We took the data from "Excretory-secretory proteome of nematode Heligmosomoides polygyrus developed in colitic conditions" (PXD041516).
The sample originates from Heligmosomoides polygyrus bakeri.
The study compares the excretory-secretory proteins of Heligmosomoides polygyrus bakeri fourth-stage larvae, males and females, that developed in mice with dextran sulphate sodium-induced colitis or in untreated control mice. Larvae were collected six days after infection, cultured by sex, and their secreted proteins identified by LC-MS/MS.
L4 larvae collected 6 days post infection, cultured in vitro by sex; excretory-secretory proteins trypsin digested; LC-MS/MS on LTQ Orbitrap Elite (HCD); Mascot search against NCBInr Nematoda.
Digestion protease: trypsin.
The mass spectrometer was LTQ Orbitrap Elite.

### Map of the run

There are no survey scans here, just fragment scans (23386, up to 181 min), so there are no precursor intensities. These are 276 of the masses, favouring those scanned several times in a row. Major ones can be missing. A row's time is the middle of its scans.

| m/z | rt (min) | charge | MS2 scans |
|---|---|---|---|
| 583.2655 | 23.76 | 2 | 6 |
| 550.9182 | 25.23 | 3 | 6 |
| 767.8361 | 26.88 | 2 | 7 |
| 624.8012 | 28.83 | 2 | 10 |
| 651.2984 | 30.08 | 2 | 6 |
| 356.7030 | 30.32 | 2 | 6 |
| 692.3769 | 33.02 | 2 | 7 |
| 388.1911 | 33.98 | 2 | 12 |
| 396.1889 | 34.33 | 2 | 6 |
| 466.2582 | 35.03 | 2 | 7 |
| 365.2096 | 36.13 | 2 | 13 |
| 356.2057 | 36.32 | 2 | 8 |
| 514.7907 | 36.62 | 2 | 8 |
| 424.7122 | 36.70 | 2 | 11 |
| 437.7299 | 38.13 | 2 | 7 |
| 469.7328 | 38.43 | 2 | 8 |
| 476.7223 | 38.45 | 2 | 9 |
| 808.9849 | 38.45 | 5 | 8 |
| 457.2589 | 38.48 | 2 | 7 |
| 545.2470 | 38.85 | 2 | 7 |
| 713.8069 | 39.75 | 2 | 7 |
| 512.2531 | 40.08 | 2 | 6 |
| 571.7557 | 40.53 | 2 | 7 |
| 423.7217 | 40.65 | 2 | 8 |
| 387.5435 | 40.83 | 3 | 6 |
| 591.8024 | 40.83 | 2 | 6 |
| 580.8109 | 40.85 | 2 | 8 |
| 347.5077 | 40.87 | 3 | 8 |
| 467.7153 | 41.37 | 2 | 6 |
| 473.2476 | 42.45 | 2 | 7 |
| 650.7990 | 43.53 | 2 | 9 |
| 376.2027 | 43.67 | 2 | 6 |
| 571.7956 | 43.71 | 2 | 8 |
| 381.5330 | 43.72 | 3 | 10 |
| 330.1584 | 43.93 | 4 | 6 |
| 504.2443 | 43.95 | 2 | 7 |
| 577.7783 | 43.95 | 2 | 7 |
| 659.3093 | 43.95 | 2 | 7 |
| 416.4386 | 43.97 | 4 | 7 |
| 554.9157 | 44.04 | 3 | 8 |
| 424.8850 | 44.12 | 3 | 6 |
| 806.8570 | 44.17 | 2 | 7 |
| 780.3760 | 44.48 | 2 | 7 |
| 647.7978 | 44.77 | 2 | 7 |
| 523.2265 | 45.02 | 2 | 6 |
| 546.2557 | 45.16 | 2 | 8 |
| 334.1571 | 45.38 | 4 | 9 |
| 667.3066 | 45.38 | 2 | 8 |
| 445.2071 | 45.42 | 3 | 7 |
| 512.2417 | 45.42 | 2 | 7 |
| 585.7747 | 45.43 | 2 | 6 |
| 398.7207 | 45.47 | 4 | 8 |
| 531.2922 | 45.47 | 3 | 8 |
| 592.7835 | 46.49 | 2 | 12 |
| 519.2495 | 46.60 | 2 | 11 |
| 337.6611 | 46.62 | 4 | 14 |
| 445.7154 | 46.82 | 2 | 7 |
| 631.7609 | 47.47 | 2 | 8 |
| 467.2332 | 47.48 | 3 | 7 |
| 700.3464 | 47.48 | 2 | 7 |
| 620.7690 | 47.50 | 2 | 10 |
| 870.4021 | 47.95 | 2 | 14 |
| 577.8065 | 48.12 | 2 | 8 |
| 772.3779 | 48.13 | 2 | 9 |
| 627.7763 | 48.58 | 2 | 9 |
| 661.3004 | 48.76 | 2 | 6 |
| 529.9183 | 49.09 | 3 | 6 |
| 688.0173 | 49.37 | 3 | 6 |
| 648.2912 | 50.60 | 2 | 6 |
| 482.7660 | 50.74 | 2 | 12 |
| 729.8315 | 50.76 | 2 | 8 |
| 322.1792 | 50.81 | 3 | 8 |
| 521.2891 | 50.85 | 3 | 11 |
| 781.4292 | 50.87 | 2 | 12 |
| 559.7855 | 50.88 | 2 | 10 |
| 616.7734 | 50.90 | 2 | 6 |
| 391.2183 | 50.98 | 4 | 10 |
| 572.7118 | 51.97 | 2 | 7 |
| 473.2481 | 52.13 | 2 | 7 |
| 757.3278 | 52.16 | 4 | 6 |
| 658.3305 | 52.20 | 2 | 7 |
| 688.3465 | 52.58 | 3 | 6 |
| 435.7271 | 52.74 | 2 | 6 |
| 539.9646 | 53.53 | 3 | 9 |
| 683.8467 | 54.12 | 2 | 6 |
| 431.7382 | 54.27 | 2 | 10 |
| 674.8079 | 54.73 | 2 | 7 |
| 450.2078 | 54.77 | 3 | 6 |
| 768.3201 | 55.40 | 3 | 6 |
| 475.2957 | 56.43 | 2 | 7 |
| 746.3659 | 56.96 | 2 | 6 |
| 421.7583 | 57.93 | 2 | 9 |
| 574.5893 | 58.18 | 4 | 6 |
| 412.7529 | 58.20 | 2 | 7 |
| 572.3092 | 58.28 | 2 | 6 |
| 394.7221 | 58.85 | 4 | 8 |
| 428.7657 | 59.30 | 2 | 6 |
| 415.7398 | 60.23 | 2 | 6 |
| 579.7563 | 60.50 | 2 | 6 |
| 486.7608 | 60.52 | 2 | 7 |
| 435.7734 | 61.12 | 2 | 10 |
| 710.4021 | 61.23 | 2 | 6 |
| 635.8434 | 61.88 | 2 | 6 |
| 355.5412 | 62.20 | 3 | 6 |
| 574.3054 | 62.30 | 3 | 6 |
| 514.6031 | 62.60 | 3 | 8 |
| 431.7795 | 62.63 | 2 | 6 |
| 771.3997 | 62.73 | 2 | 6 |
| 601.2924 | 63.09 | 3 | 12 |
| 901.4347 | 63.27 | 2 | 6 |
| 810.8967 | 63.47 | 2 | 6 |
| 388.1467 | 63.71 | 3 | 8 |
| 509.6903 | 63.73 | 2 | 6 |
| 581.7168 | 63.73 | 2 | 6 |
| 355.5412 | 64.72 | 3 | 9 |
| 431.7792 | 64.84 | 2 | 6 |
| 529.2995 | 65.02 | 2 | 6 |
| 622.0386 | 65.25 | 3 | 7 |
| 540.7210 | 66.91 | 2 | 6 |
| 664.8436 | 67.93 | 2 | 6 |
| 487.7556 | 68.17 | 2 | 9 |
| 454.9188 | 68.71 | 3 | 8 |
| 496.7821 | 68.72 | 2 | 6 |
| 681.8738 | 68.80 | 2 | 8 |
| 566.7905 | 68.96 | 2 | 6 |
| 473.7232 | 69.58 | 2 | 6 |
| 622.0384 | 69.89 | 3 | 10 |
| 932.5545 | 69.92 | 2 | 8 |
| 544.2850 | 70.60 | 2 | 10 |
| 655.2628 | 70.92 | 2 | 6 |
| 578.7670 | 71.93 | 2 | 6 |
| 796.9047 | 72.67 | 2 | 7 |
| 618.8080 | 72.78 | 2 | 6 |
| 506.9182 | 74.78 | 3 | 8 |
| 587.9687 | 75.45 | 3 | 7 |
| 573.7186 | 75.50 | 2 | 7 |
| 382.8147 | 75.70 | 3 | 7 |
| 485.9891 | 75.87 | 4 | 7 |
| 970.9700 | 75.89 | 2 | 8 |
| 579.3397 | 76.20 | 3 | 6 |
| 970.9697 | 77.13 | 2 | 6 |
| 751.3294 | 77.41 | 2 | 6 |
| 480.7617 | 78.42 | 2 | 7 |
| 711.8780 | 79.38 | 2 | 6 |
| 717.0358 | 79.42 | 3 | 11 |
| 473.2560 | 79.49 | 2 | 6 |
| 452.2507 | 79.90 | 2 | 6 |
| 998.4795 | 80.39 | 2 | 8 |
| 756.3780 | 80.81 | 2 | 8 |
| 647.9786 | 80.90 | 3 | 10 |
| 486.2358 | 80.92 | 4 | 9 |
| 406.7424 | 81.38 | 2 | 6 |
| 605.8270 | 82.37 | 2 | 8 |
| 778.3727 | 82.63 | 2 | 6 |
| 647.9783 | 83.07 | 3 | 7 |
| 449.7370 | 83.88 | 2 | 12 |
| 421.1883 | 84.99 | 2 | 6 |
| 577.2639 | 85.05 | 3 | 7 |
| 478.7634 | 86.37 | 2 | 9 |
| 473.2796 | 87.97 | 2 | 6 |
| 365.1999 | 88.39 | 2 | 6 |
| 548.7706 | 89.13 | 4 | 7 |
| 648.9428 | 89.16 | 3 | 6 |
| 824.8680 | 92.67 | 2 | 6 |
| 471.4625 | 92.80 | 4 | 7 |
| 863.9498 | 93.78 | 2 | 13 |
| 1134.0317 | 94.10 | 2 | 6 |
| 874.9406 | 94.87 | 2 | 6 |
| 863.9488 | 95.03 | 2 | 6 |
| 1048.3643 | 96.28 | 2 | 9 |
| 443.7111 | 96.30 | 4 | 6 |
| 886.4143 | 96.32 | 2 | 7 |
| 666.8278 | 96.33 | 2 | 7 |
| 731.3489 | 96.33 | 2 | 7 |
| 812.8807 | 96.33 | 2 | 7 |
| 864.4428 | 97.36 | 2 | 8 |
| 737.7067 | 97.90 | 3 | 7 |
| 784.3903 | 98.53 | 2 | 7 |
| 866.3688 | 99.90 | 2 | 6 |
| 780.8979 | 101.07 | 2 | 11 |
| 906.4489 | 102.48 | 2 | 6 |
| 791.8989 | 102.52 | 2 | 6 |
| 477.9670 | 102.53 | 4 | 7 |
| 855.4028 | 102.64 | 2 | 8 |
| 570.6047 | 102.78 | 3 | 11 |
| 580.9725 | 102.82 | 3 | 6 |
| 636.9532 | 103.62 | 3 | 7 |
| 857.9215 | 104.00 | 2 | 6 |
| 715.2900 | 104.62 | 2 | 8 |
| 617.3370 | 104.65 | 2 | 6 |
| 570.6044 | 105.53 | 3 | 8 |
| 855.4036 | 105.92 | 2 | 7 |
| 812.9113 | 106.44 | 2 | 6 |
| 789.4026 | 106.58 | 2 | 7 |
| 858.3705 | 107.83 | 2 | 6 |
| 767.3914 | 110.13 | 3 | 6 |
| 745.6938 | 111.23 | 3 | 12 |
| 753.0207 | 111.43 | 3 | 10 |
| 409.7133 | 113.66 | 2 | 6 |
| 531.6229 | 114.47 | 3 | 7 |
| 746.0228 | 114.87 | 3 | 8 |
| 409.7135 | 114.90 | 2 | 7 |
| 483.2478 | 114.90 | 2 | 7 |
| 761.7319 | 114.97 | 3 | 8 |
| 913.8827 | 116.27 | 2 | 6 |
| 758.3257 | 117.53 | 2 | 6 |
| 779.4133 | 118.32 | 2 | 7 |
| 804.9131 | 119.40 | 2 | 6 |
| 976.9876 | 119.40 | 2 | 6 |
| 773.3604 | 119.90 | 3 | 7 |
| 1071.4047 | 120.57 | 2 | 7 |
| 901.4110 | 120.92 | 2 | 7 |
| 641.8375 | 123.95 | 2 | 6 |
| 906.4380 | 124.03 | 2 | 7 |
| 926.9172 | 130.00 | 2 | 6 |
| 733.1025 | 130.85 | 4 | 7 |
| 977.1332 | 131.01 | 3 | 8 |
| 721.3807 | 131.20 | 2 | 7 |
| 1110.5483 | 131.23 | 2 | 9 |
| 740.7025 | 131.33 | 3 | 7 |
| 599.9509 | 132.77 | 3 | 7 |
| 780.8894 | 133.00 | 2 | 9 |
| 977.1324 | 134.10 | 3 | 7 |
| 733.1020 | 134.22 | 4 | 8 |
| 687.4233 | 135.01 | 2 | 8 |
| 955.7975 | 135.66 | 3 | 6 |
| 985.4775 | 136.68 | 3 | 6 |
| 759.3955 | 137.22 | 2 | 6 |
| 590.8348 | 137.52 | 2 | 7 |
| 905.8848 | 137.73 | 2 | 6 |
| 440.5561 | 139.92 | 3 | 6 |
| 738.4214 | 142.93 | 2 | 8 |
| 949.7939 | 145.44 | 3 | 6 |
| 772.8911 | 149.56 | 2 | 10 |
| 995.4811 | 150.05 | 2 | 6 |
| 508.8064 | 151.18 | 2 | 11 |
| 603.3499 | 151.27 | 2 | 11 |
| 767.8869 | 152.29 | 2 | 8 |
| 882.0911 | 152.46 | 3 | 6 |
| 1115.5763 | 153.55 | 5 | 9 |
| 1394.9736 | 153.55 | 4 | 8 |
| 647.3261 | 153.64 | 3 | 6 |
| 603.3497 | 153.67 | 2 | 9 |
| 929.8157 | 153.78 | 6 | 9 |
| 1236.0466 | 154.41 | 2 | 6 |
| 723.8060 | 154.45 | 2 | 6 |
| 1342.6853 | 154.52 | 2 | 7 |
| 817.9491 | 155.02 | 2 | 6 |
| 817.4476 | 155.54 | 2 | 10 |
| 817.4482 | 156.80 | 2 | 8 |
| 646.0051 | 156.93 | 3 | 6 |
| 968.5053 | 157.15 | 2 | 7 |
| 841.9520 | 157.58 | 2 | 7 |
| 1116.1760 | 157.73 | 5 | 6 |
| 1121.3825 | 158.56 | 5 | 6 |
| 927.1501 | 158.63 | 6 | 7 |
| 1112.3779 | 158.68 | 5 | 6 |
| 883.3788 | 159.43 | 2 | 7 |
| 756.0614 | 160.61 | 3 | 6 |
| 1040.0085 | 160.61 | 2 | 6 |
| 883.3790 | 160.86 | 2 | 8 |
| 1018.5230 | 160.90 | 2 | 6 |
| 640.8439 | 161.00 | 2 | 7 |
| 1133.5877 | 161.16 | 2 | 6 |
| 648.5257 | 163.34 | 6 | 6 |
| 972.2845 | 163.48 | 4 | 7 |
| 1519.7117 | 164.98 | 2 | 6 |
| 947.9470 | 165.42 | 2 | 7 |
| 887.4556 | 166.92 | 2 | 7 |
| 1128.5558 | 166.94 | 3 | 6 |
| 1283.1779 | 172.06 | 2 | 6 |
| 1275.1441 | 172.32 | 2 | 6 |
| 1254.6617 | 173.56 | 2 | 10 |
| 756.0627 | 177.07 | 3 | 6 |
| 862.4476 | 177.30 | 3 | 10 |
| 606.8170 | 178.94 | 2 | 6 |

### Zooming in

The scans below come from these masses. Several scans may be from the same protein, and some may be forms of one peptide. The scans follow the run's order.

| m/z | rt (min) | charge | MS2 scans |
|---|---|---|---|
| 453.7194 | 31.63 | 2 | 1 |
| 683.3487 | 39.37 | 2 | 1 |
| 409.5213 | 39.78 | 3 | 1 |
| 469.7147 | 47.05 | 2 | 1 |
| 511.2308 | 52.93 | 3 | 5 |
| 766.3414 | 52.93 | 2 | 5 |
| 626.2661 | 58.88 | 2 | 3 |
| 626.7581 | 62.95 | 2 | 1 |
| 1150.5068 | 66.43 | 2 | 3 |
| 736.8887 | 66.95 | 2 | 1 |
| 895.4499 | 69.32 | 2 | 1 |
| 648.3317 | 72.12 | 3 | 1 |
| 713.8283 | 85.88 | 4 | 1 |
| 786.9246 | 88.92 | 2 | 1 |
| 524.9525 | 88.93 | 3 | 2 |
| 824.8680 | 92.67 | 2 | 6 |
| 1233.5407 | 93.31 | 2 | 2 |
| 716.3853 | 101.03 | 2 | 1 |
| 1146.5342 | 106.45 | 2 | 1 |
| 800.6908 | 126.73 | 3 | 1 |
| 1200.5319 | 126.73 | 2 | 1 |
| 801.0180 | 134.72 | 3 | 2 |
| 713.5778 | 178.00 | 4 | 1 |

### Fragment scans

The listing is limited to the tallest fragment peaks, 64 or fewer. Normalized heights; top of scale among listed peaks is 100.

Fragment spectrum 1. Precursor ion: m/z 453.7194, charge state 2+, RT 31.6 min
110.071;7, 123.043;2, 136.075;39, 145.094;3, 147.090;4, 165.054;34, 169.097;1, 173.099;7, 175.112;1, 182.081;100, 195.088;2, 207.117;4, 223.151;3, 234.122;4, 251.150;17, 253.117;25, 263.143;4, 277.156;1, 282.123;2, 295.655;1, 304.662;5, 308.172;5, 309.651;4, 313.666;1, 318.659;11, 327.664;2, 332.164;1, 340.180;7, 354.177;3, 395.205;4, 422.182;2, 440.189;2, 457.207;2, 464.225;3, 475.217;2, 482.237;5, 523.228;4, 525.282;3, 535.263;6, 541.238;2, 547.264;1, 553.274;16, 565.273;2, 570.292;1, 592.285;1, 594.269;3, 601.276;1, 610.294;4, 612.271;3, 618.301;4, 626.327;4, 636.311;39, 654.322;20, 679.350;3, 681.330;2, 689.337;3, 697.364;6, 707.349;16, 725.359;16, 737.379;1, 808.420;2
Best hit: LHGSSATAY [99%]
Peak annotations: 182.081 y1+; 136.075 imm Y; 636.311 b7-H2O+; 253.117 y2+; 654.322 b7+; 251.150 b2+; 707.349 b8-H2O+; 553.274 b6+; 725.359 b8+; 318.659 b7-H2O++; 110.071 imm H; 697.364 a8+; 535.263 b6-H2O+; 482.237 b5+; 308.172 b3+; 626.327 a7+; 395.205 b4+; 525.282 a6+; 354.177 b8-H2O++; 464.225 b5-H2O+; 327.664 b7++; 195.088 internal-HG

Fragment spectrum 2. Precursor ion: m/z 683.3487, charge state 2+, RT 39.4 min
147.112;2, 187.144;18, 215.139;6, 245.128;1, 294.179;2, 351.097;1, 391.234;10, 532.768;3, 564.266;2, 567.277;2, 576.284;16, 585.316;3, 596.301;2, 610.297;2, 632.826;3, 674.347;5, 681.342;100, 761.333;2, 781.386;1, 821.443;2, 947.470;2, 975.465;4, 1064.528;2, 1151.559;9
Best hit: TLSGGEHVGHPFK [99%]
Peak annotations: 187.144 a2+; 576.284 y11++; 391.234 y3+; 1151.559 y11+; 215.139 b2+; 674.347 prec-H2O++; 975.465 b10+; 632.826 y12++; 585.316 y5+; 532.768 y10++; 1064.528 y10+; 821.443 y7+; 567.277 y11-H2O++; 294.179 y2+; 610.297 b12++; 147.112 y1+; 947.470 a10+; 781.386 b8+; 245.128 internal-PF

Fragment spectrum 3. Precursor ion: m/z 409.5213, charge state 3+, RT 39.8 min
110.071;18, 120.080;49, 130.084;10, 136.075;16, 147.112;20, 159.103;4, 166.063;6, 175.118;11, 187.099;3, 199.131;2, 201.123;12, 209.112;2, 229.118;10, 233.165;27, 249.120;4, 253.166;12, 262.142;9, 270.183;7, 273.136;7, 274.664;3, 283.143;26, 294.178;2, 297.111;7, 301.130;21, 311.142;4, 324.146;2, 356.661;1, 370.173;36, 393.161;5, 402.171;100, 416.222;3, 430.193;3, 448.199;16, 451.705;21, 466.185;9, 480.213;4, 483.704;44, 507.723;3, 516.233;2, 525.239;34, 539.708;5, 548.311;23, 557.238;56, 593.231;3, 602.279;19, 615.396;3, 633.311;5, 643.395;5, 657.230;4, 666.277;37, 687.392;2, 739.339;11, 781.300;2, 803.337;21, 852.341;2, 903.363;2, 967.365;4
Best hit: LFYHGEM(+15.99)ADK [99%]
Peak annotations: 402.171 y7++; 557.238 y9++; 120.080 imm F; 483.704 y8++; 666.277 y6+; 370.173 y7-CH4SO++; 525.239 y9-CH4SO++; 233.165 a2+; 283.143 internal-FY-CO; 803.337 y7+; 451.705 y8-CH4SO++; 301.130 internal-YH; 147.112 y1+; 602.279 y6-CH4SO+; 110.071 imm H; 136.075 imm Y; 448.199 internal-FYH; 739.339 y7-CH4SO+; 262.142 y2+; 273.136 internal-YH-CO; 311.142 internal-FY; 480.213 y4+

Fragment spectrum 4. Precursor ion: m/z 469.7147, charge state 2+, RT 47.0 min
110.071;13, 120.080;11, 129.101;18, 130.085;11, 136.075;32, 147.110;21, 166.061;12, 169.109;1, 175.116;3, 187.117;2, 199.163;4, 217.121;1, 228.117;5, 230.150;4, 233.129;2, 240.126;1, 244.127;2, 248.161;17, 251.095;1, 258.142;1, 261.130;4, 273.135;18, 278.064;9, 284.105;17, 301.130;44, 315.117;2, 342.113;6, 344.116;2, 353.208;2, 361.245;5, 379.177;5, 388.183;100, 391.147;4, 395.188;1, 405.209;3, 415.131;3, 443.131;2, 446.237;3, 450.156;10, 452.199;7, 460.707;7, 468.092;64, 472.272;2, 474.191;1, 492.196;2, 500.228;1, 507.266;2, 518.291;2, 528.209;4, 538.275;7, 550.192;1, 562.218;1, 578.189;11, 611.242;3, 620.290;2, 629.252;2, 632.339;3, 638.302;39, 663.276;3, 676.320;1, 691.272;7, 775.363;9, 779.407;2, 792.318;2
Best hit: YHC(+45.99)QLTK [95%]
Peak annotations: 388.183 y6++; 301.130 b2+; 638.302 y5+; 136.075 imm Y; 273.135 a2+; 129.101 y1-H2O+; 248.161 y2+; 110.071 imm H; 130.085 y1-NH3+; 578.189 b4+; 278.064 internal-C(+45.99)Q; 775.363 y6+; 460.707 prec-H2O++; 691.272 b5+; 361.245 y3+; 379.177 y6-H2O++; 528.209 internal-HC(+45.99)QL; 391.147 internal-C(+45.99)QL; 230.150 y2-H2O+; 663.276 a5+; 492.196 internal-C(+45.99)QLT; 620.290 y5-H2O+; 792.318 b6+; 472.272 y4-NH3+; 550.192 a4+

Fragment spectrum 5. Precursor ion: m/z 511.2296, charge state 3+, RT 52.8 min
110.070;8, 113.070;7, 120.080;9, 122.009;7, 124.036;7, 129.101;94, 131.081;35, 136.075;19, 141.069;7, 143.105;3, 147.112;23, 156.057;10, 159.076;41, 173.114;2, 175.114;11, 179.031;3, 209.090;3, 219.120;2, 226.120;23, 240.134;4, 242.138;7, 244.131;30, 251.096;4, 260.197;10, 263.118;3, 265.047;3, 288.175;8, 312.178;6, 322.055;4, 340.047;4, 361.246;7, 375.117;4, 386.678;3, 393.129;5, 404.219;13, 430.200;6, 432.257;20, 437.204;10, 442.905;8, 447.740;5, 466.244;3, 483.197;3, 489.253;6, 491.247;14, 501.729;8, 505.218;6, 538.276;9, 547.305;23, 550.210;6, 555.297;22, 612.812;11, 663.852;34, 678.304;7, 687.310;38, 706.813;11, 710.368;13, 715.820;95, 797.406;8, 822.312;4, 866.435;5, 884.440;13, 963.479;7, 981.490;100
Best hit: TGC(+45.99)DKPSSYDATLK [99%]
Peak annotations: 981.490 y9+; 715.820 y13++; 129.101 y1-H2O+; 159.076 b2+; 687.310 y12++; 131.081 a2+; 244.131 internal-DK; 547.305 y5+; 147.112 y1+; 555.297 y10++; 136.075 imm Y; 491.247 y9++; 884.440 y8+; 710.368 y6+; 706.813 y13-H2O++; 612.812 y11++; 260.197 y2+; 797.406 y7+; 361.246 y3+; 963.479 y9-H2O+; 678.304 y12-H2O++; 866.435 y8-H2O+; 393.129 internal-C(+45.99)DK; 822.312 b8+; 322.055 internal-GC(+45.99)D

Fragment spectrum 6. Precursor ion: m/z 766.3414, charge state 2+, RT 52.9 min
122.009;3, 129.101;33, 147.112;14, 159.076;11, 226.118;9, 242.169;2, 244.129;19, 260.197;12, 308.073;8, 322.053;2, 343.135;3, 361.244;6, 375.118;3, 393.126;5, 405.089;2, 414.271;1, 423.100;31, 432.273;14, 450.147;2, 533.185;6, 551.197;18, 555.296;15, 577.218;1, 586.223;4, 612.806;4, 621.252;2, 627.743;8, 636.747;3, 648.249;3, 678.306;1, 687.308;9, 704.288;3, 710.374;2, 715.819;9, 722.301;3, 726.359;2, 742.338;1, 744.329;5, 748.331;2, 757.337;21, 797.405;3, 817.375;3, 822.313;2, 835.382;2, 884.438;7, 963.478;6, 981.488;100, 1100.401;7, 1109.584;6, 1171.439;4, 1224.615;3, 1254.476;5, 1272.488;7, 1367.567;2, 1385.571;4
Same neutral mass as scan 5, at another charge and at about the same time. The peaks in common include scan 5's y6+, y7+, y8+, y9+, y10++, y11++, y12++ and y13++.
Best hit: TGC(+45.99)DKPSSYDATLK [99%]
Peak annotations: 981.488 y9+; 129.101 y1-H2O+; 423.100 b4+; 757.337 prec-H2O++; 244.129 internal-DK; 551.197 b5+; 555.296 y10++; 147.112 y1+; 260.197 y2+; 159.076 b2+; 687.308 y12++; 715.819 y13++; 627.743 b12-H2O++; 308.073 b3+; 1100.401 b10+; 884.438 y8+; 1272.488 b12+; 533.185 b5-H2O+; 361.244 y3+; 1109.584 y10+; 963.478 y9-H2O+; 393.126 internal-C(+45.99)DK; 1254.476 b12-H2O+; 1171.439 b11+; 612.806 y11++; 1385.571 b13+; 586.223 b11++; 636.747 b12++; 1224.615 y11+; 797.405 y7+; 648.249 b6+; 322.053 internal-GC(+45.99)D; 710.374 y6+; 450.147 internal-GC(+45.99)DK; 621.252 internal-PSSYDA; 405.089 b4-H2O+; 1367.567 b13-H2O+; 822.313 b8+; 678.306 y12-H2O++; 414.271 y4-H2O+; 577.218 b11-H2O++

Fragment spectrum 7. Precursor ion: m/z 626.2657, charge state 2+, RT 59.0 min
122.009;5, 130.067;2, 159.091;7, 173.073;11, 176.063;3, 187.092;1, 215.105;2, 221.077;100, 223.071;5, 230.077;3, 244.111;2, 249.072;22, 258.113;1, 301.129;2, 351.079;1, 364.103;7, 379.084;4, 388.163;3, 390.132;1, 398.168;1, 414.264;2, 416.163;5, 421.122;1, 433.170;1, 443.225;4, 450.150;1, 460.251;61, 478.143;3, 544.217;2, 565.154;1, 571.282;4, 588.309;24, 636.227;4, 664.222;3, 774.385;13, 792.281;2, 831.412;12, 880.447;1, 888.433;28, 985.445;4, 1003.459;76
Best hit: C(+45.99)VDGGWQPTSR [99%]
Peak annotations: 221.077 a2+; 1003.459 y9+; 460.251 y4+; 888.433 y8+; 588.309 y5+; 249.072 b2+; 774.385 y6+; 831.412 y7+; 159.091 imm W; 364.103 b3+; 122.009 a1+; 636.227 a6+; 571.282 y5-NH3+; 443.225 y4-NH3+; 985.445 y9-H2O+; 230.077 internal-DGG; 664.222 b6+; 478.143 b5+; 792.281 b7+; 301.129 internal-GGW; 421.122 b4+; 450.150 a5+

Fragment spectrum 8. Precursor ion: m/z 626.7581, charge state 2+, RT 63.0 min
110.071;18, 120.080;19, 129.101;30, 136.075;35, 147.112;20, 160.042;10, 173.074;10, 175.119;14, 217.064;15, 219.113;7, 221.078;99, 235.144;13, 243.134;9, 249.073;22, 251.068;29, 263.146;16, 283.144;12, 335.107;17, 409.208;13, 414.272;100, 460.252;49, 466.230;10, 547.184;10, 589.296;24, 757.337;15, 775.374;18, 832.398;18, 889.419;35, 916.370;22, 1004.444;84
Compared with scan 7, the neutral mass is about 0.98 Da heavier. Recurring here: scan 7's b2+ and y4+. Shifted by that mass: scan 7's y5+ to 589.296, y6+ to 775.374, y7+ to 832.398, y8+ to 889.419, y9+ to 1004.444.
Best hit: C(+45.99)VDGGWQ(+0.98)PTSR [99%]
Peak annotations: 221.078 a2+; 1004.444 y9+; 460.252 y4+; 889.419 y8+; 589.296 y5+; 249.073 b2+; 775.374 y6+; 832.398 y7+; 175.119 y1+

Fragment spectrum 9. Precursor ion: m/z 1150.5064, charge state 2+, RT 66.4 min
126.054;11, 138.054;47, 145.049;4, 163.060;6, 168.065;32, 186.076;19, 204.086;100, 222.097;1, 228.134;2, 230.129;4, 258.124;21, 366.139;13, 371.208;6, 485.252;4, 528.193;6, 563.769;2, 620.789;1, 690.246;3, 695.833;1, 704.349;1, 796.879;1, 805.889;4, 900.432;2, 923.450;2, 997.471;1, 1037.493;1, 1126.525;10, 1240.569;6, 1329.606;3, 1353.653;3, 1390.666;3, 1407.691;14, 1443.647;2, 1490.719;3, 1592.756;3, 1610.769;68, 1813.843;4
Best hit: AWINPETN(+892.32)ATYK [90%]
Peak annotations: 204.086 HexNAc; 1610.769 Y1+; 138.054 HexNAc fragment; 168.065 HexNAc-2H2O; 258.124 b2+; 186.076 HexNAc-H2O; 1407.691 Y0+; 366.139 HexHexNAc; 528.193 Hex2HexNAc; 371.208 b3+; 805.889 Y1++; 485.252 b4+; 1813.843 Y2+; 230.129 a2+; 923.450 y8+; 228.134 internal-IN; 1037.493 y9+; 997.471 b9+; 704.349 Y0++

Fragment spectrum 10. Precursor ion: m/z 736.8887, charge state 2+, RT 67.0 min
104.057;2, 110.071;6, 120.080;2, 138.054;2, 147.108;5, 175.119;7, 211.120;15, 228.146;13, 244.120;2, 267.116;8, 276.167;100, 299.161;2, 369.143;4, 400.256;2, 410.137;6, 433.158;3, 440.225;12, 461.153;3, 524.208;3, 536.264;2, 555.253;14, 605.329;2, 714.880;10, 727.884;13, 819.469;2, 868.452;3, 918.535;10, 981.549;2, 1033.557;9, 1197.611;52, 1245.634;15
Best hit: ARPDDVTILTDTR [99%]
Peak annotations: 276.167 y2+; 1197.611 b11+; 211.120 b2-NH3+; 1245.634 y11+; 555.253 b5+; 727.884 prec-H2O++; 228.146 b2+; 440.225 b4+; 918.535 y8+; 1033.557 y9+; 175.119 y1+; 868.452 b8+; 981.549 b9+; 819.469 y7+; 605.329 y5+

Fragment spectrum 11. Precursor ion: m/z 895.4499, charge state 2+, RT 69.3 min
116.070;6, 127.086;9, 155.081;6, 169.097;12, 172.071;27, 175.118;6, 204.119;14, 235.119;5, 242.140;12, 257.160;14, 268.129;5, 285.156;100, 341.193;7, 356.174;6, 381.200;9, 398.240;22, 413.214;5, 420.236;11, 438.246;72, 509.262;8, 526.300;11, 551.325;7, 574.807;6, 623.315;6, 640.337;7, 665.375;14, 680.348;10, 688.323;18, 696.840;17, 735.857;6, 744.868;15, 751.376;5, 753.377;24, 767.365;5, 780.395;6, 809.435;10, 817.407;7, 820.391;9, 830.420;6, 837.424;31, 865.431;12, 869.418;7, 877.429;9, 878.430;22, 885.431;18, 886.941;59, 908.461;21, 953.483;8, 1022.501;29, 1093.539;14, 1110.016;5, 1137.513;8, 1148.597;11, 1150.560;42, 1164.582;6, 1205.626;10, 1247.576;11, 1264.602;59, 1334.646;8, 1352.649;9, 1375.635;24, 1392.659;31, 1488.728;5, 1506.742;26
Best hit: NGLLQNGANAGDNLPHGK [99%]
Peak annotations: 285.156 b3+; 438.246 y4+; 1264.602 y13+; 886.941 prec-NH3++; 1150.560 y12+; 837.424 y8+; 1392.659 y14+; 1022.501 y10+; 172.071 b2+; 1375.635 y14-NH3+; 753.377 y15++; 398.240 b4+; 908.461 y9+; 688.323 y14-NH3++; 696.840 y14++; 744.868 y15-NH3++; 665.375 y6+; 1093.539 y11+; 257.160 a3+; 1247.576 y13-NH3+; 420.236 y4-H2O+; 526.300 b5+; 1352.649 b14+; 820.391 y8-NH3+; 1334.646 b14-H2O+; 953.483 b10+; 551.325 y5+; 640.337 b6+; 341.193 y3+; 780.395 y7+; 623.315 b6-NH3+; 235.119 internal-PH; 751.376 b8-NH3+; 268.129 b3-NH3+; 1488.728 y15-NH3+; 413.214 internal-LQNG

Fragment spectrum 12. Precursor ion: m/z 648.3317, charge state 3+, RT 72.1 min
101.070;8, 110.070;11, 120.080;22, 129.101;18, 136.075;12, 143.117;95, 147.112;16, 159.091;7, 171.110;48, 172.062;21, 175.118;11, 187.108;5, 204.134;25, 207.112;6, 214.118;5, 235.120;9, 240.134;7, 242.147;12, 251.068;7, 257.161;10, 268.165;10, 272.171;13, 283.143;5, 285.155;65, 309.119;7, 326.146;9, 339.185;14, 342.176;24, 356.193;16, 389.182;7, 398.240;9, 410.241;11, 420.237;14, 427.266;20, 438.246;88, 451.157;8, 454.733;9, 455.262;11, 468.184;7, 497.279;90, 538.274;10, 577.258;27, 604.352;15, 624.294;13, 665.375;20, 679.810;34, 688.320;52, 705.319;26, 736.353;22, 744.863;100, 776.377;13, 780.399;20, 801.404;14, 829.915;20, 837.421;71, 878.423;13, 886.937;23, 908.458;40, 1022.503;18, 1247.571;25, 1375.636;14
Against scan 11, this peptide measures about 153.09 Da heavier. Shared peaks include that scan's y4+, y6+, y7+, y8+, y9+ and y10+. Shifted by that mass, divided by the ion's charge: that scan's y15++ to 829.915 (y17++ here).
Best hit: AVNGLLQN(-17.03)GANAGDNLPHGK [65%]
Peak annotations: 744.863 y15++; 143.117 a2+; 438.246 y4+; 837.421 y8+; 285.155 b3+; 688.320 y14++; 908.458 y9+; 679.810 y14-NH3++; 204.134 y2+; 1247.571 y13+; 342.176 b4+; 886.937 y18++; 736.353 y15-NH3++; 427.266 a5+; 829.915 y17++; 780.399 y7+; 665.375 y6+; 129.101 y1-H2O+; 1022.503 y10+; 147.112 y1+; 801.404 y16++; 420.237 y4-H2O+; 1375.636 y14+; 878.423 y18-NH3++; 624.294 y13++; 110.070 imm H; 455.262 b5+; 257.161 a3+; 454.733 y9++; 398.240 internal-NGLL; 235.120 internal-PH; 101.070 imm Q; 187.108 y2-NH3+; 214.118 internal-VN

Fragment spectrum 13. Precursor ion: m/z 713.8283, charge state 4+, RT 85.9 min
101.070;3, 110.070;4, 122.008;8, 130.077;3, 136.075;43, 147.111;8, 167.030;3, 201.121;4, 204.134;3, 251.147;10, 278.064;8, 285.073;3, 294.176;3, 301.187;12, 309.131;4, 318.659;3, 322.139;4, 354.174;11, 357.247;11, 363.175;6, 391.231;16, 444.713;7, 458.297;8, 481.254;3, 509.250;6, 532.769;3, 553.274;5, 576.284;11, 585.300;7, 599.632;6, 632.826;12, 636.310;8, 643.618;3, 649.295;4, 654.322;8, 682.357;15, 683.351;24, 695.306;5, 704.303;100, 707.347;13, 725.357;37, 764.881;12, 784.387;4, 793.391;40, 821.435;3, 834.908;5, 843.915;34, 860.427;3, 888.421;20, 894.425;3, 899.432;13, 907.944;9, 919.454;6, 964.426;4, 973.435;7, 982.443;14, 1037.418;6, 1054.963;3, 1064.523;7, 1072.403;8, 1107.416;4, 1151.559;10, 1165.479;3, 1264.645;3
Best hit: LHGSSATAYC(+45.99)QTGYTLSGGEHVGHPFK as its M+1 isotope [99%]
Peak annotations: 136.075 imm Y; 793.391 y15++; 725.357 b8+; 843.915 y16++; 683.351 y13++; 888.421 b9+; 391.231 y3+; 982.443 y18++; 707.347 b8-H2O+; 899.432 y17-NH3++; 764.881 y14++; 632.826 y12++; 354.174 b8-H2O++; 576.284 y11++; 251.147 b2+; 1151.559 y11+; 907.944 y17++; 654.322 b7+; 636.310 b7-H2O+; 147.111 y1+; 278.064 internal-C(+45.99)Q; 1064.523 y10+; 444.713 b9++; 973.435 y18-H2O++; 1037.418 b10+; 834.908 y16-H2O++; 553.274 b6+; 201.121 internal-LS; 322.139 internal-TGY; 110.070 imm H; 784.387 y15-H2O++; 318.659 b7-H2O++; 532.769 y10++; 1264.645 y12+; 101.070 imm Q; 821.435 y7+; 1054.963 y19-H2O++; 860.427 a9+; 1165.479 b11+

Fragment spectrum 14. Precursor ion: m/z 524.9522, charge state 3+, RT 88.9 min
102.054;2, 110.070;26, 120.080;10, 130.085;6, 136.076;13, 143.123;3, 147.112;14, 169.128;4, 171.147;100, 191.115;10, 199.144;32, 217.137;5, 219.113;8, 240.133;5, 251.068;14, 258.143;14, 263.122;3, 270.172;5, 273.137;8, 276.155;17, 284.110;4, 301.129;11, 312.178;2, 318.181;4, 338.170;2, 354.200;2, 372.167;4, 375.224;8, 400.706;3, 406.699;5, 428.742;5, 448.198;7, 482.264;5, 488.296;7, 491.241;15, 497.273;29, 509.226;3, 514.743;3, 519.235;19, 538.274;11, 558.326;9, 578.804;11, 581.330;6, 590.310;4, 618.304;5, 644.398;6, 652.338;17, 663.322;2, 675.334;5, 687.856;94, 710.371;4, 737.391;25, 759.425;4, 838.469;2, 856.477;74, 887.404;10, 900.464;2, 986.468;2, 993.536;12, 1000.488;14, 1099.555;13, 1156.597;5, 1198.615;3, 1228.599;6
Best hit: VVAFYHPDGVLVEK [99%]
Peak annotations: 171.147 a2+; 687.856 y12++; 856.477 y8+; 199.144 b2+; 497.273 y9++; 110.070 imm H; 737.391 y13++; 519.235 internal-AFYH; 276.155 y2+; 652.338 y11++; 147.112 y1+; 258.143 y2-H2O+; 136.076 imm Y; 993.536 y9+; 578.804 y10++; 301.129 internal-YH; 120.080 imm F; 219.113 internal-AF; 375.224 y3+; 448.198 internal-FYH; 644.398 y6+; 581.330 internal-PDGVLV; 130.085 y1-NH3+; 1156.597 y10+; 482.264 internal-PDGVL; 428.742 y8++; 759.425 y7+; 318.181 internal-VAF; 1198.615 b11+; 838.469 y8-H2O+; 986.468 b9+; 102.054 imm E

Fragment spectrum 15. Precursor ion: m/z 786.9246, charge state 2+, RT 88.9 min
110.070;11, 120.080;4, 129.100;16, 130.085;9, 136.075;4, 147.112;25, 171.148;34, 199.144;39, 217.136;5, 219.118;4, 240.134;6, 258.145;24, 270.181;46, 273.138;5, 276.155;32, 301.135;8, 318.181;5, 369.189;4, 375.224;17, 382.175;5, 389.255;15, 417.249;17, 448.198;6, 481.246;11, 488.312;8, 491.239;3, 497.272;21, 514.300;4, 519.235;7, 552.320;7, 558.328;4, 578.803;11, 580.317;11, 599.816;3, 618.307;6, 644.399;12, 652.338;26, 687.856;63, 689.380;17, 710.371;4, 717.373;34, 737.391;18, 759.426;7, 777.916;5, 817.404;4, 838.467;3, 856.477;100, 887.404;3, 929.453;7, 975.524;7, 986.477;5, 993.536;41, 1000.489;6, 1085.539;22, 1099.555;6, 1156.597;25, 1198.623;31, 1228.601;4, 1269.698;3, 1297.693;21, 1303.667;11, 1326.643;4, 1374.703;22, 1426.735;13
The same neutral mass as scan 14, at another charge and at about the same time. Recurring here: that scan's y8+, y9+, y9++, y10+, y10++, y11++, y12++ and y13++.
Best hit: VVAFYHPDGVLVEK [99%]
Peak annotations: 856.477 y8+; 687.856 y12++; 270.181 b3+; 993.536 y9+; 199.144 b2+; 717.373 b6+; 171.148 a2+; 276.155 y2+; 1198.623 b11+; 652.338 y11++; 1156.597 y10+; 147.112 y1+; 258.145 y2-H2O+; 1374.703 y12+; 1085.539 b10+; 1297.693 b12+; 497.272 y9++; 737.391 y13++; 417.249 b4+; 375.224 y3+; 689.380 a6+; 389.255 a4+; 1426.735 b13+; 644.399 y6+; 580.317 b5+; 1303.667 y11+; 110.070 imm H; 481.246 internal-VAFY; 578.803 y10++; 130.085 y1-NH3+; 488.312 y4+; 975.524 y9-H2O+; 552.320 a5+; 519.235 internal-AFYH; 759.426 y7+; 929.453 b8+; 448.198 internal-FYH; 318.181 internal-VAF; 777.916 prec-H2O++; 382.175 internal-AFY; 986.477 b9+; 136.075 imm Y; 120.080 imm F; 599.816 b11++; 838.467 y8-H2O+; 1269.698 a12+

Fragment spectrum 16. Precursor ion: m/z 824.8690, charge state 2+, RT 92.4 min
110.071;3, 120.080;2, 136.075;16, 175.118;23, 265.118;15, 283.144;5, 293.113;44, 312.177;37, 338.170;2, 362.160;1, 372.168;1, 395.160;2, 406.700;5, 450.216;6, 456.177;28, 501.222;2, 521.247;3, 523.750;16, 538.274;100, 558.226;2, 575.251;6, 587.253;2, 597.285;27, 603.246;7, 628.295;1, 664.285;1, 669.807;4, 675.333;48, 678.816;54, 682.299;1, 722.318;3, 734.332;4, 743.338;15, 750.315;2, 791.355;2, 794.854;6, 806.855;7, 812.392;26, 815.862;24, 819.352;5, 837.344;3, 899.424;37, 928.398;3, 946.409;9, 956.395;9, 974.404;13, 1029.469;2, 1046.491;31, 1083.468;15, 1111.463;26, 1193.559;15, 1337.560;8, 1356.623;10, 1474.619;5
Best hit: none found

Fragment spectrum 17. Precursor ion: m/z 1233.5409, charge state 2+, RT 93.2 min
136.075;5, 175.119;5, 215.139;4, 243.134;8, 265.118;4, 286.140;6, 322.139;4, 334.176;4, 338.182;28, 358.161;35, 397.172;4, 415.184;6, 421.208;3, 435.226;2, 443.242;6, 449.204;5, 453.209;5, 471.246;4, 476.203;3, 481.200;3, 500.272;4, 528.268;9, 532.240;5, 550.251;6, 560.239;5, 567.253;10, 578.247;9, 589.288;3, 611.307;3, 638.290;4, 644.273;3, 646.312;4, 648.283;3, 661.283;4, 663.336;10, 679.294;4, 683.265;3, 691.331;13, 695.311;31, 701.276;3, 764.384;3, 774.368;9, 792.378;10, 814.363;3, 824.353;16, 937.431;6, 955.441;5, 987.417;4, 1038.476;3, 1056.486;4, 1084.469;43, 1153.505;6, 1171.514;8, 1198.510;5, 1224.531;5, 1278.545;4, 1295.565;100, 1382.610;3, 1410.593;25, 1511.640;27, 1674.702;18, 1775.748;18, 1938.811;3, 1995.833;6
Best hit: LEDLGYTYTDPNPYEGANDYR [99%]
Peak annotations: 1295.565 y11+; 1084.469 y9+; 358.161 b3+; 695.311 y6+; 338.182 y2+; 1511.640 y13+; 1410.593 y12+; 1775.748 y15+; 1674.702 y14+; 824.353 y7+; 691.331 b6+; 792.378 b7+; 663.336 a6+; 567.253 y4+; 528.268 b5+; 774.368 b7-H2O+; 1171.514 b10+; 243.134 b2+; 286.140 internal-DLG; 415.184 internal-EDLG; 937.431 b8-H2O+; 1995.833 y17+; 1153.505 b10-H2O+; 955.441 b8+; 1198.510 y10+; 136.075 imm Y; 175.119 y1+; 449.204 internal-DLGY; 1224.531 prec-H2O++; 453.209 y3+; 334.176 internal-LGY; 987.417 y8+; 322.139 internal-GYT; 215.139 a2+; 500.272 a5+; 471.246 b4+; 638.290 y5+; 1278.545 y11-NH3+; 1056.486 b9+; 265.118 internal-YT; 1938.811 y16+; 1038.476 b9-H2O+; 764.384 a7+; 1382.610 b12+; 648.283 y11++; 435.226 internal-LGYT

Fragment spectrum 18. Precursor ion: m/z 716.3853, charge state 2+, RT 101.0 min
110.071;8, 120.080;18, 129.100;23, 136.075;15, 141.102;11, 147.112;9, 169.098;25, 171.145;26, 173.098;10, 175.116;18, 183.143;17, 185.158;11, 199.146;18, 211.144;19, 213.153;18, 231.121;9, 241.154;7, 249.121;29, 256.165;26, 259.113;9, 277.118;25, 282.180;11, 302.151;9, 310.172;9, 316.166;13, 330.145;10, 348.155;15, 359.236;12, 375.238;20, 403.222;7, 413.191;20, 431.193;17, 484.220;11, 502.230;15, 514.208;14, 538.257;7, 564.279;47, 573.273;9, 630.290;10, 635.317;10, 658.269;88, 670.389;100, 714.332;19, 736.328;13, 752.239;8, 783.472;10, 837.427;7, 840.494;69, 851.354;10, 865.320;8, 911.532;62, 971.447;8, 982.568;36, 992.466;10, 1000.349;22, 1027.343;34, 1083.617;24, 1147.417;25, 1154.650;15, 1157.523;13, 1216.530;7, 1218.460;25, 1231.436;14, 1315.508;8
Best hit: EFATAAGIPVDALR as its M+1 isotope [99%]
Peak annotations: 670.389 y6+; 840.494 y8+; 911.532 y9+; 982.568 y10+; 249.121 a2+; 277.118 b2+; 1083.617 y11+; 211.144 internal-IP; 120.080 imm F; 431.193 b4-H2O+; 1154.650 y12+; 502.230 b5-H2O+; 348.155 b3+; 359.236 y3+; 783.472 y7+; 330.145 b3-H2O+; 630.290 b7-H2O+; 573.273 b6-H2O+

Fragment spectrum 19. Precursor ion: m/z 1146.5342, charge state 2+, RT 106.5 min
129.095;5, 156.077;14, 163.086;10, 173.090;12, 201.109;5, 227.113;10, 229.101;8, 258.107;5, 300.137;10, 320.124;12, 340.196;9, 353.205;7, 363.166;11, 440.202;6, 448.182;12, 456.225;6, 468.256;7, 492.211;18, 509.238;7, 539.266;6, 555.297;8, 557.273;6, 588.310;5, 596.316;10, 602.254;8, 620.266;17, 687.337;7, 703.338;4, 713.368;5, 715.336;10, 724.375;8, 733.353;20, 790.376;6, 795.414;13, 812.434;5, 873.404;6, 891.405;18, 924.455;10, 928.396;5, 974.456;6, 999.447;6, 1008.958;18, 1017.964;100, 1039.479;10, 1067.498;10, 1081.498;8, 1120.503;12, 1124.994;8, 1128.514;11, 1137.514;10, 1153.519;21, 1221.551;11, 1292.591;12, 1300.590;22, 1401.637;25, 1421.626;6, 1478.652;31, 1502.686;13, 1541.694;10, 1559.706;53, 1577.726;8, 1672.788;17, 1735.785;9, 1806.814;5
Best hit: GVVPMAGTVGEATTQGMDDLNAR as its M+2 isotope [90%]
Peak annotations: 1017.964 y20++; 1559.706 y15-H2O+; 1478.652 y14+; 1008.958 y20-H2O++; 891.405 y8+; 1292.591 y12+; 1120.503 y10+; 1221.551 y11+; 1067.498 y21++; 300.137 internal-PMA; 1735.785 y17+; 555.297 b6+; 1577.726 y15+; 229.101 internal-PM; 1421.626 y13+; 557.273 internal-PMAGTV; 812.434 b9+; 713.368 b8+; 258.107 internal-GEA; 588.310 y5+; 1806.814 y18+; 703.338 y6+

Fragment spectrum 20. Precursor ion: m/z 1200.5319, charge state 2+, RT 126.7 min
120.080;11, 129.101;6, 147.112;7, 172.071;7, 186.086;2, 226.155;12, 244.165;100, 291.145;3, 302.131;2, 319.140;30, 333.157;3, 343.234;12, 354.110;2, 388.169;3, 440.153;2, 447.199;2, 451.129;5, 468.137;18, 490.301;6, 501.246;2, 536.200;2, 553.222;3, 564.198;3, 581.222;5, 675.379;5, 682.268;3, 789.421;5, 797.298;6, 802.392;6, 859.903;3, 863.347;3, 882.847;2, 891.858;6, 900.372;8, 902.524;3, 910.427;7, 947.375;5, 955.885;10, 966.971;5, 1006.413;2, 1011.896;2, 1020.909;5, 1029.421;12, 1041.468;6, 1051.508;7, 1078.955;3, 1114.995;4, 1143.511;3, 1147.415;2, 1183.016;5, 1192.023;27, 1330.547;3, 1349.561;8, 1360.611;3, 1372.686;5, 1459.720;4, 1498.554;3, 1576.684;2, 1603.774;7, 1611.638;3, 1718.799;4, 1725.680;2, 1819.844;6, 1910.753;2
Best hit: NGFC(+45.99)ITDGSSHALC(+45.99)LNGQFVPK [99%]
Peak annotations: 244.165 y2+; 319.140 b3+; 1192.023 prec-NH3++; 468.137 b4+; 226.155 y2-H2O+; 343.234 y3+; 1029.421 b19++; 120.080 imm F; 955.885 b18++; 1349.561 b13+; 147.112 y1+; 1603.774 y15+; 1051.508 y9+; 910.427 y17++; 172.071 b2+; 1819.844 y17+; 1041.468 y19++; 802.392 y15++; 129.101 y1-H2O+; 891.858 b17++; 490.301 y4+; 797.298 b7+; 789.421 y7+; 1372.686 y12+; 947.375 b18-NH3++; 675.379 y6+; 581.222 b5+; 1020.909 b19-NH3++; 966.971 y18++; 1459.720 y13+; 1718.799 y16+; 1114.995 y20++; 1143.511 y21++; 553.222 a5+; 863.347 b16++; 1611.638 b15+; 1078.955 b20++; 564.198 b5-NH3+; 1498.554 b14+; 859.903 y16++; 291.145 a3+; 682.268 b6+; 333.157 internal-GQF; 1725.680 b16+; 1910.753 b18+; 882.847 b17-H2O++; 186.086 internal-GQ; 447.199 internal-NGQF

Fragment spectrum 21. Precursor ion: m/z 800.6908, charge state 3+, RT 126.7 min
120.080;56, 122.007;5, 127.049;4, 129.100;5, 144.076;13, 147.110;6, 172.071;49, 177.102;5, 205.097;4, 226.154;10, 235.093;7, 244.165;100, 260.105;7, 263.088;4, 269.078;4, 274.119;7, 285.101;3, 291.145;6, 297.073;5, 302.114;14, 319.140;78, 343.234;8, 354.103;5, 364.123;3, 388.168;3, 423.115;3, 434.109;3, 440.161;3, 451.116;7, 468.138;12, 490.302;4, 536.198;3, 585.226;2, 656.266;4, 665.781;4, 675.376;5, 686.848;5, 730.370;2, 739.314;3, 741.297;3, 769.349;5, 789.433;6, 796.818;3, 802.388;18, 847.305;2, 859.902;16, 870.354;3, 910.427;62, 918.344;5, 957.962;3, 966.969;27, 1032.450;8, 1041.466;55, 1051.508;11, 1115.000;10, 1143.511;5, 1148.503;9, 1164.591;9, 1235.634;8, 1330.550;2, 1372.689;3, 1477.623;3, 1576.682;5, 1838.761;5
Same neutral mass as scan 20, at another charge and at about the same time. Shared peaks include scan 20's y12+, y15++, y16++, y17++, y18++, y19++, y20++ and y21++.
Best hit: NGFC(+45.99)ITDGSSHALC(+45.99)LNGQFVPK [99%]
Peak annotations: 244.165 y2+; 319.140 b3+; 910.427 y17++; 120.080 imm F; 1041.466 y19++; 172.071 b2+; 966.969 y18++; 802.388 y15++; 859.902 y16++; 302.114 b3-NH3+; 144.076 a2+; 468.138 b4+; 1051.508 y9+; 1115.000 y20++; 226.154 y2-H2O+; 1164.591 y10+; 343.234 y3+; 1235.634 y11+; 235.093 internal-C(+45.99)I-CO; 291.145 a3+; 789.433 y7+; 147.110 y1+; 686.848 y12++; 297.073 internal-FC(+45.99); 1143.511 y21++; 675.376 y6+; 177.102 internal-GF-CO; 263.088 internal-C(+45.99)I; 269.078 internal-FC(+45.99)-CO; 205.097 internal-GF; 490.302 y4+; 1372.689 y12+; 957.962 y18-H2O++; 730.370 y13++

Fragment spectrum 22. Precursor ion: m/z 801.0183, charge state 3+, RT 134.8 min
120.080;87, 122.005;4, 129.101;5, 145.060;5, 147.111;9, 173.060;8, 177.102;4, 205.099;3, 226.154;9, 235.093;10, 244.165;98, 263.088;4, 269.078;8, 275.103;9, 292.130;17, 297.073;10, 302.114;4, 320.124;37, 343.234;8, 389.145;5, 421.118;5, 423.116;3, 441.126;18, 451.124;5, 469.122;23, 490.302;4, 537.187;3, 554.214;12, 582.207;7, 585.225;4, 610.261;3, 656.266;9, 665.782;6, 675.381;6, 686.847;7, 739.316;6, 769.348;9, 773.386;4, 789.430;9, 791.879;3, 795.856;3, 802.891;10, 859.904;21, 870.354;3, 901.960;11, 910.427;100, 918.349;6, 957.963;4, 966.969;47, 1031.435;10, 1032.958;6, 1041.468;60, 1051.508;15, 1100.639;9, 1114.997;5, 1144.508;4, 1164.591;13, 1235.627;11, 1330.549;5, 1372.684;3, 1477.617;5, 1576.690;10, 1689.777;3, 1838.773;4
Against scan 21, the neutral mass is about 0.98 Da heavier. Shared peaks include scan 21's y11+, y12+, y12++, y16++, y17++, y18++, y19++ and y20++. Shifted by that mass: that scan's b3+ to 320.124, b4+ to 469.122.
Best hit: N(+0.98)GFC(+45.99)ITDGSSHALC(+45.99)LNGQFVPK [95%]
Peak annotations: 910.427 y17++; 244.165 y2+; 120.080 imm F; 1041.468 y19++; 966.969 y18++; 320.124 b3+; 469.122 b4+; 859.904 y16++; 441.126 a4+; 292.130 a3+; 1051.508 y9+; 1164.591 y10+; 554.214 a5+; 1235.627 y11+; 235.093 internal-C(+45.99)I-CO; 297.073 internal-FC(+45.99); 226.154 y2-H2O+; 789.430 y7+; 147.111 y1+; 269.078 internal-FC(+45.99)-CO; 343.234 y3+; 686.847 y12++; 582.207 b5+; 675.381 y6+; 1032.958 y19-NH3++; 129.101 y1-H2O+; 145.060 a2+; 1114.997 y20++; 302.114 b3-H2O+; 263.088 internal-C(+45.99)I; 490.302 y4+; 177.102 internal-GF-CO; 957.963 y18-H2O++; 1372.684 y12+; 205.099 internal-GF

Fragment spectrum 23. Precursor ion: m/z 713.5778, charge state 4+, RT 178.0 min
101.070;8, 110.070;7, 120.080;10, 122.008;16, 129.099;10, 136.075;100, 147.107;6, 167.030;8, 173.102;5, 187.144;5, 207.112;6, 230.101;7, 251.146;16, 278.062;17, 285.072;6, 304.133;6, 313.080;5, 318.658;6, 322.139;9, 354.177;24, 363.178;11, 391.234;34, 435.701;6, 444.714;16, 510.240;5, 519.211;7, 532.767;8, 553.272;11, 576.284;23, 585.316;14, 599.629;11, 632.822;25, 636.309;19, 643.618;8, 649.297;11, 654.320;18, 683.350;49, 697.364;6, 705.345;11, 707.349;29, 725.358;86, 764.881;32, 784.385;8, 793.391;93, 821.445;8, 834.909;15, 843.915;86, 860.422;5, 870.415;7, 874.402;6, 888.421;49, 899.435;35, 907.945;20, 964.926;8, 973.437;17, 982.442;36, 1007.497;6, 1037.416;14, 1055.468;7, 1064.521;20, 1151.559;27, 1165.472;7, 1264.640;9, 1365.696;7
Compared with scan 2, this peptide measures about 1485.60 Da heavier. Recurring here: that scan's y3+, y5+, y7+, y10+, y10++, y11+, y11++ and y12++.
Best hit: LHGSSATAYC(+45.99)QTGYTLSGGEHVGHPFK [99%]
Peak annotations: 136.075 imm Y; 793.391 y15++; 843.915 y16++; 725.358 b8+; 683.350 y13++; 888.421 b9+; 982.442 y18++; 899.435 y17-NH3++; 391.234 y3+; 764.881 y14++; 707.349 b8-H2O+; 1151.559 y11+; 632.822 y12++; 354.177 b8-H2O++; 576.284 y11++; 907.945 y17++; 1064.521 y10+; 636.309 b7-H2O+; 654.320 b7+; 278.062 internal-C(+45.99)Q; 973.437 y18-H2O++; 251.146 b2+; 444.714 b9++; 834.909 y16-H2O++; 585.316 y5+; 1037.416 b10+; 553.272 b6+; 363.178 b8++; 120.080 imm F; 1264.640 y12+; 322.139 internal-TGY; 821.445 y7+; 101.070 imm Q; 532.767 y10++; 784.385 y15-H2O++; 870.415 b9-H2O+; 1365.696 y13+; 519.211 b10++; 1055.468 y19-NH3++; 1165.472 b11+; 110.070 imm H; 1007.497 y9+; 318.658 b7-H2O++; 697.364 a8+; 860.422 a9+

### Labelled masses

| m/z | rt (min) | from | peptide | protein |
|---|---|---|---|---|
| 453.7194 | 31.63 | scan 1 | LHGSSATAY | Sushi domain-containing protein (A0A183FY74) |
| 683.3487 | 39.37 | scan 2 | TLSGGEHVGHPFK | Sushi domain-containing protein (A0A183FY74) |
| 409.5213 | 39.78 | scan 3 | LFYHGEM(+15.99)ADK | Tudor domain-containing protein (A0A183G4X1) |
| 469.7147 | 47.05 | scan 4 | YHC(+45.99)QLTK | Sushi domain-containing protein (A0A183FY74) |
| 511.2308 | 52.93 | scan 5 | TGC(+45.99)DKPSSYDATLK | Sushi domain-containing protein (A0A183FY74) |
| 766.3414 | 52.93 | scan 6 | TGC(+45.99)DKPSSYDATLK | Sushi domain-containing protein (A0A183FY74) |
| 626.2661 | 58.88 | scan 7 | C(+45.99)VDGGWQPTSR | Sushi domain-containing protein (A0A183FY74) |
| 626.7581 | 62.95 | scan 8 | C(+45.99)VDGGWQ(+0.98)PTSR | Sushi domain-containing protein (A0A183FY74) |
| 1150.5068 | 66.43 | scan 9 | AWINPETN(+892.32)ATYK | Tudor domain-containing protein (A0A183G4X1) |
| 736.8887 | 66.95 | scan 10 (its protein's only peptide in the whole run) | ARPDDVTILTDTR | fumarate reductase (NADH) (A0A183F3V2) (rests on one peptide) |
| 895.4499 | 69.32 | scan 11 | NGLLQNGANAGDNLPHGK | SCP domain-containing protein (A0A183FU71) |
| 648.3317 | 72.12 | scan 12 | AVNGLLQN(-17.03)GANAGDNLPHGK (uncertain) | SCP domain-containing protein (A0A183FU71), if the peptide is right |
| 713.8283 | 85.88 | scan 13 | LHGSSATAYC(+45.99)QTGYTLSGGEHVGHPFK as its M+1 isotope | Sushi domain-containing protein (A0A183FY74) |
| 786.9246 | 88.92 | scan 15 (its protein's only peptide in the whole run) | VVAFYHPDGVLVEK | DUF4440 domain-containing protein (A0A183FR50) (rests on one peptide) |
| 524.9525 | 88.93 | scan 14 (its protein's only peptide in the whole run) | VVAFYHPDGVLVEK | DUF4440 domain-containing protein (A0A183FR50) (rests on one peptide) |
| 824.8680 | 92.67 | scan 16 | unlabelled | - |
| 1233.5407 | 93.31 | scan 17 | LEDLGYTYTDPNPYEGANDYR | Sushi domain-containing protein (A0A183FY74) |
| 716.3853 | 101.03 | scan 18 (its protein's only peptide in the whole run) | EFATAAGIPVDALR as its M+1 isotope | fumarate reductase (NADH) (A0A183F3V2) (rests on one peptide) |
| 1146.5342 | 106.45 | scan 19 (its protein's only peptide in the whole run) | GVVPMAGTVGEATTQGMDDLNAR as its M+2 isotope | Fructose-bisphosphate aldolase (A0A3P7Z267) (rests on one peptide) |
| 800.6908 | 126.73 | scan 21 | NGFC(+45.99)ITDGSSHALC(+45.99)LNGQFVPK | Sushi domain-containing protein (A0A183FY74) |
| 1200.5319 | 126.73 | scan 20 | NGFC(+45.99)ITDGSSHALC(+45.99)LNGQFVPK | Sushi domain-containing protein (A0A183FY74) |
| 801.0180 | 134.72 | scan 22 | N(+0.98)GFC(+45.99)ITDGSSHALC(+45.99)LNGQFVPK | Sushi domain-containing protein (A0A183FY74) |
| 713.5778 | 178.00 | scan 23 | LHGSSATAYC(+45.99)QTGYTLSGGEHVGHPFK | Sushi domain-containing protein (A0A183FY74) |

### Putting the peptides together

- Scans 1, 2, 4, 5, 6, 7, 8, 13, 17, 20, 21, 22 and 23: 8 peptides of Sushi domain-containing protein (HPBE_LOCUS13571, A0A183FY74). These scans cover residues 17-30, 52-73 and 79-144 of its 150 residues.
- Scans 3 and 9: 2 peptides of Tudor domain-containing protein (A0A183G4X1). These scans cover residues 110-121 and 147-156 of its 179 residues.
- Scans 10 and 18: 2 peptides of fumarate reductase (NADH) (HPBE_LOCUS845, A0A183F3V2). These scans cover residues 56-68 and 258-271 of its 384 residues.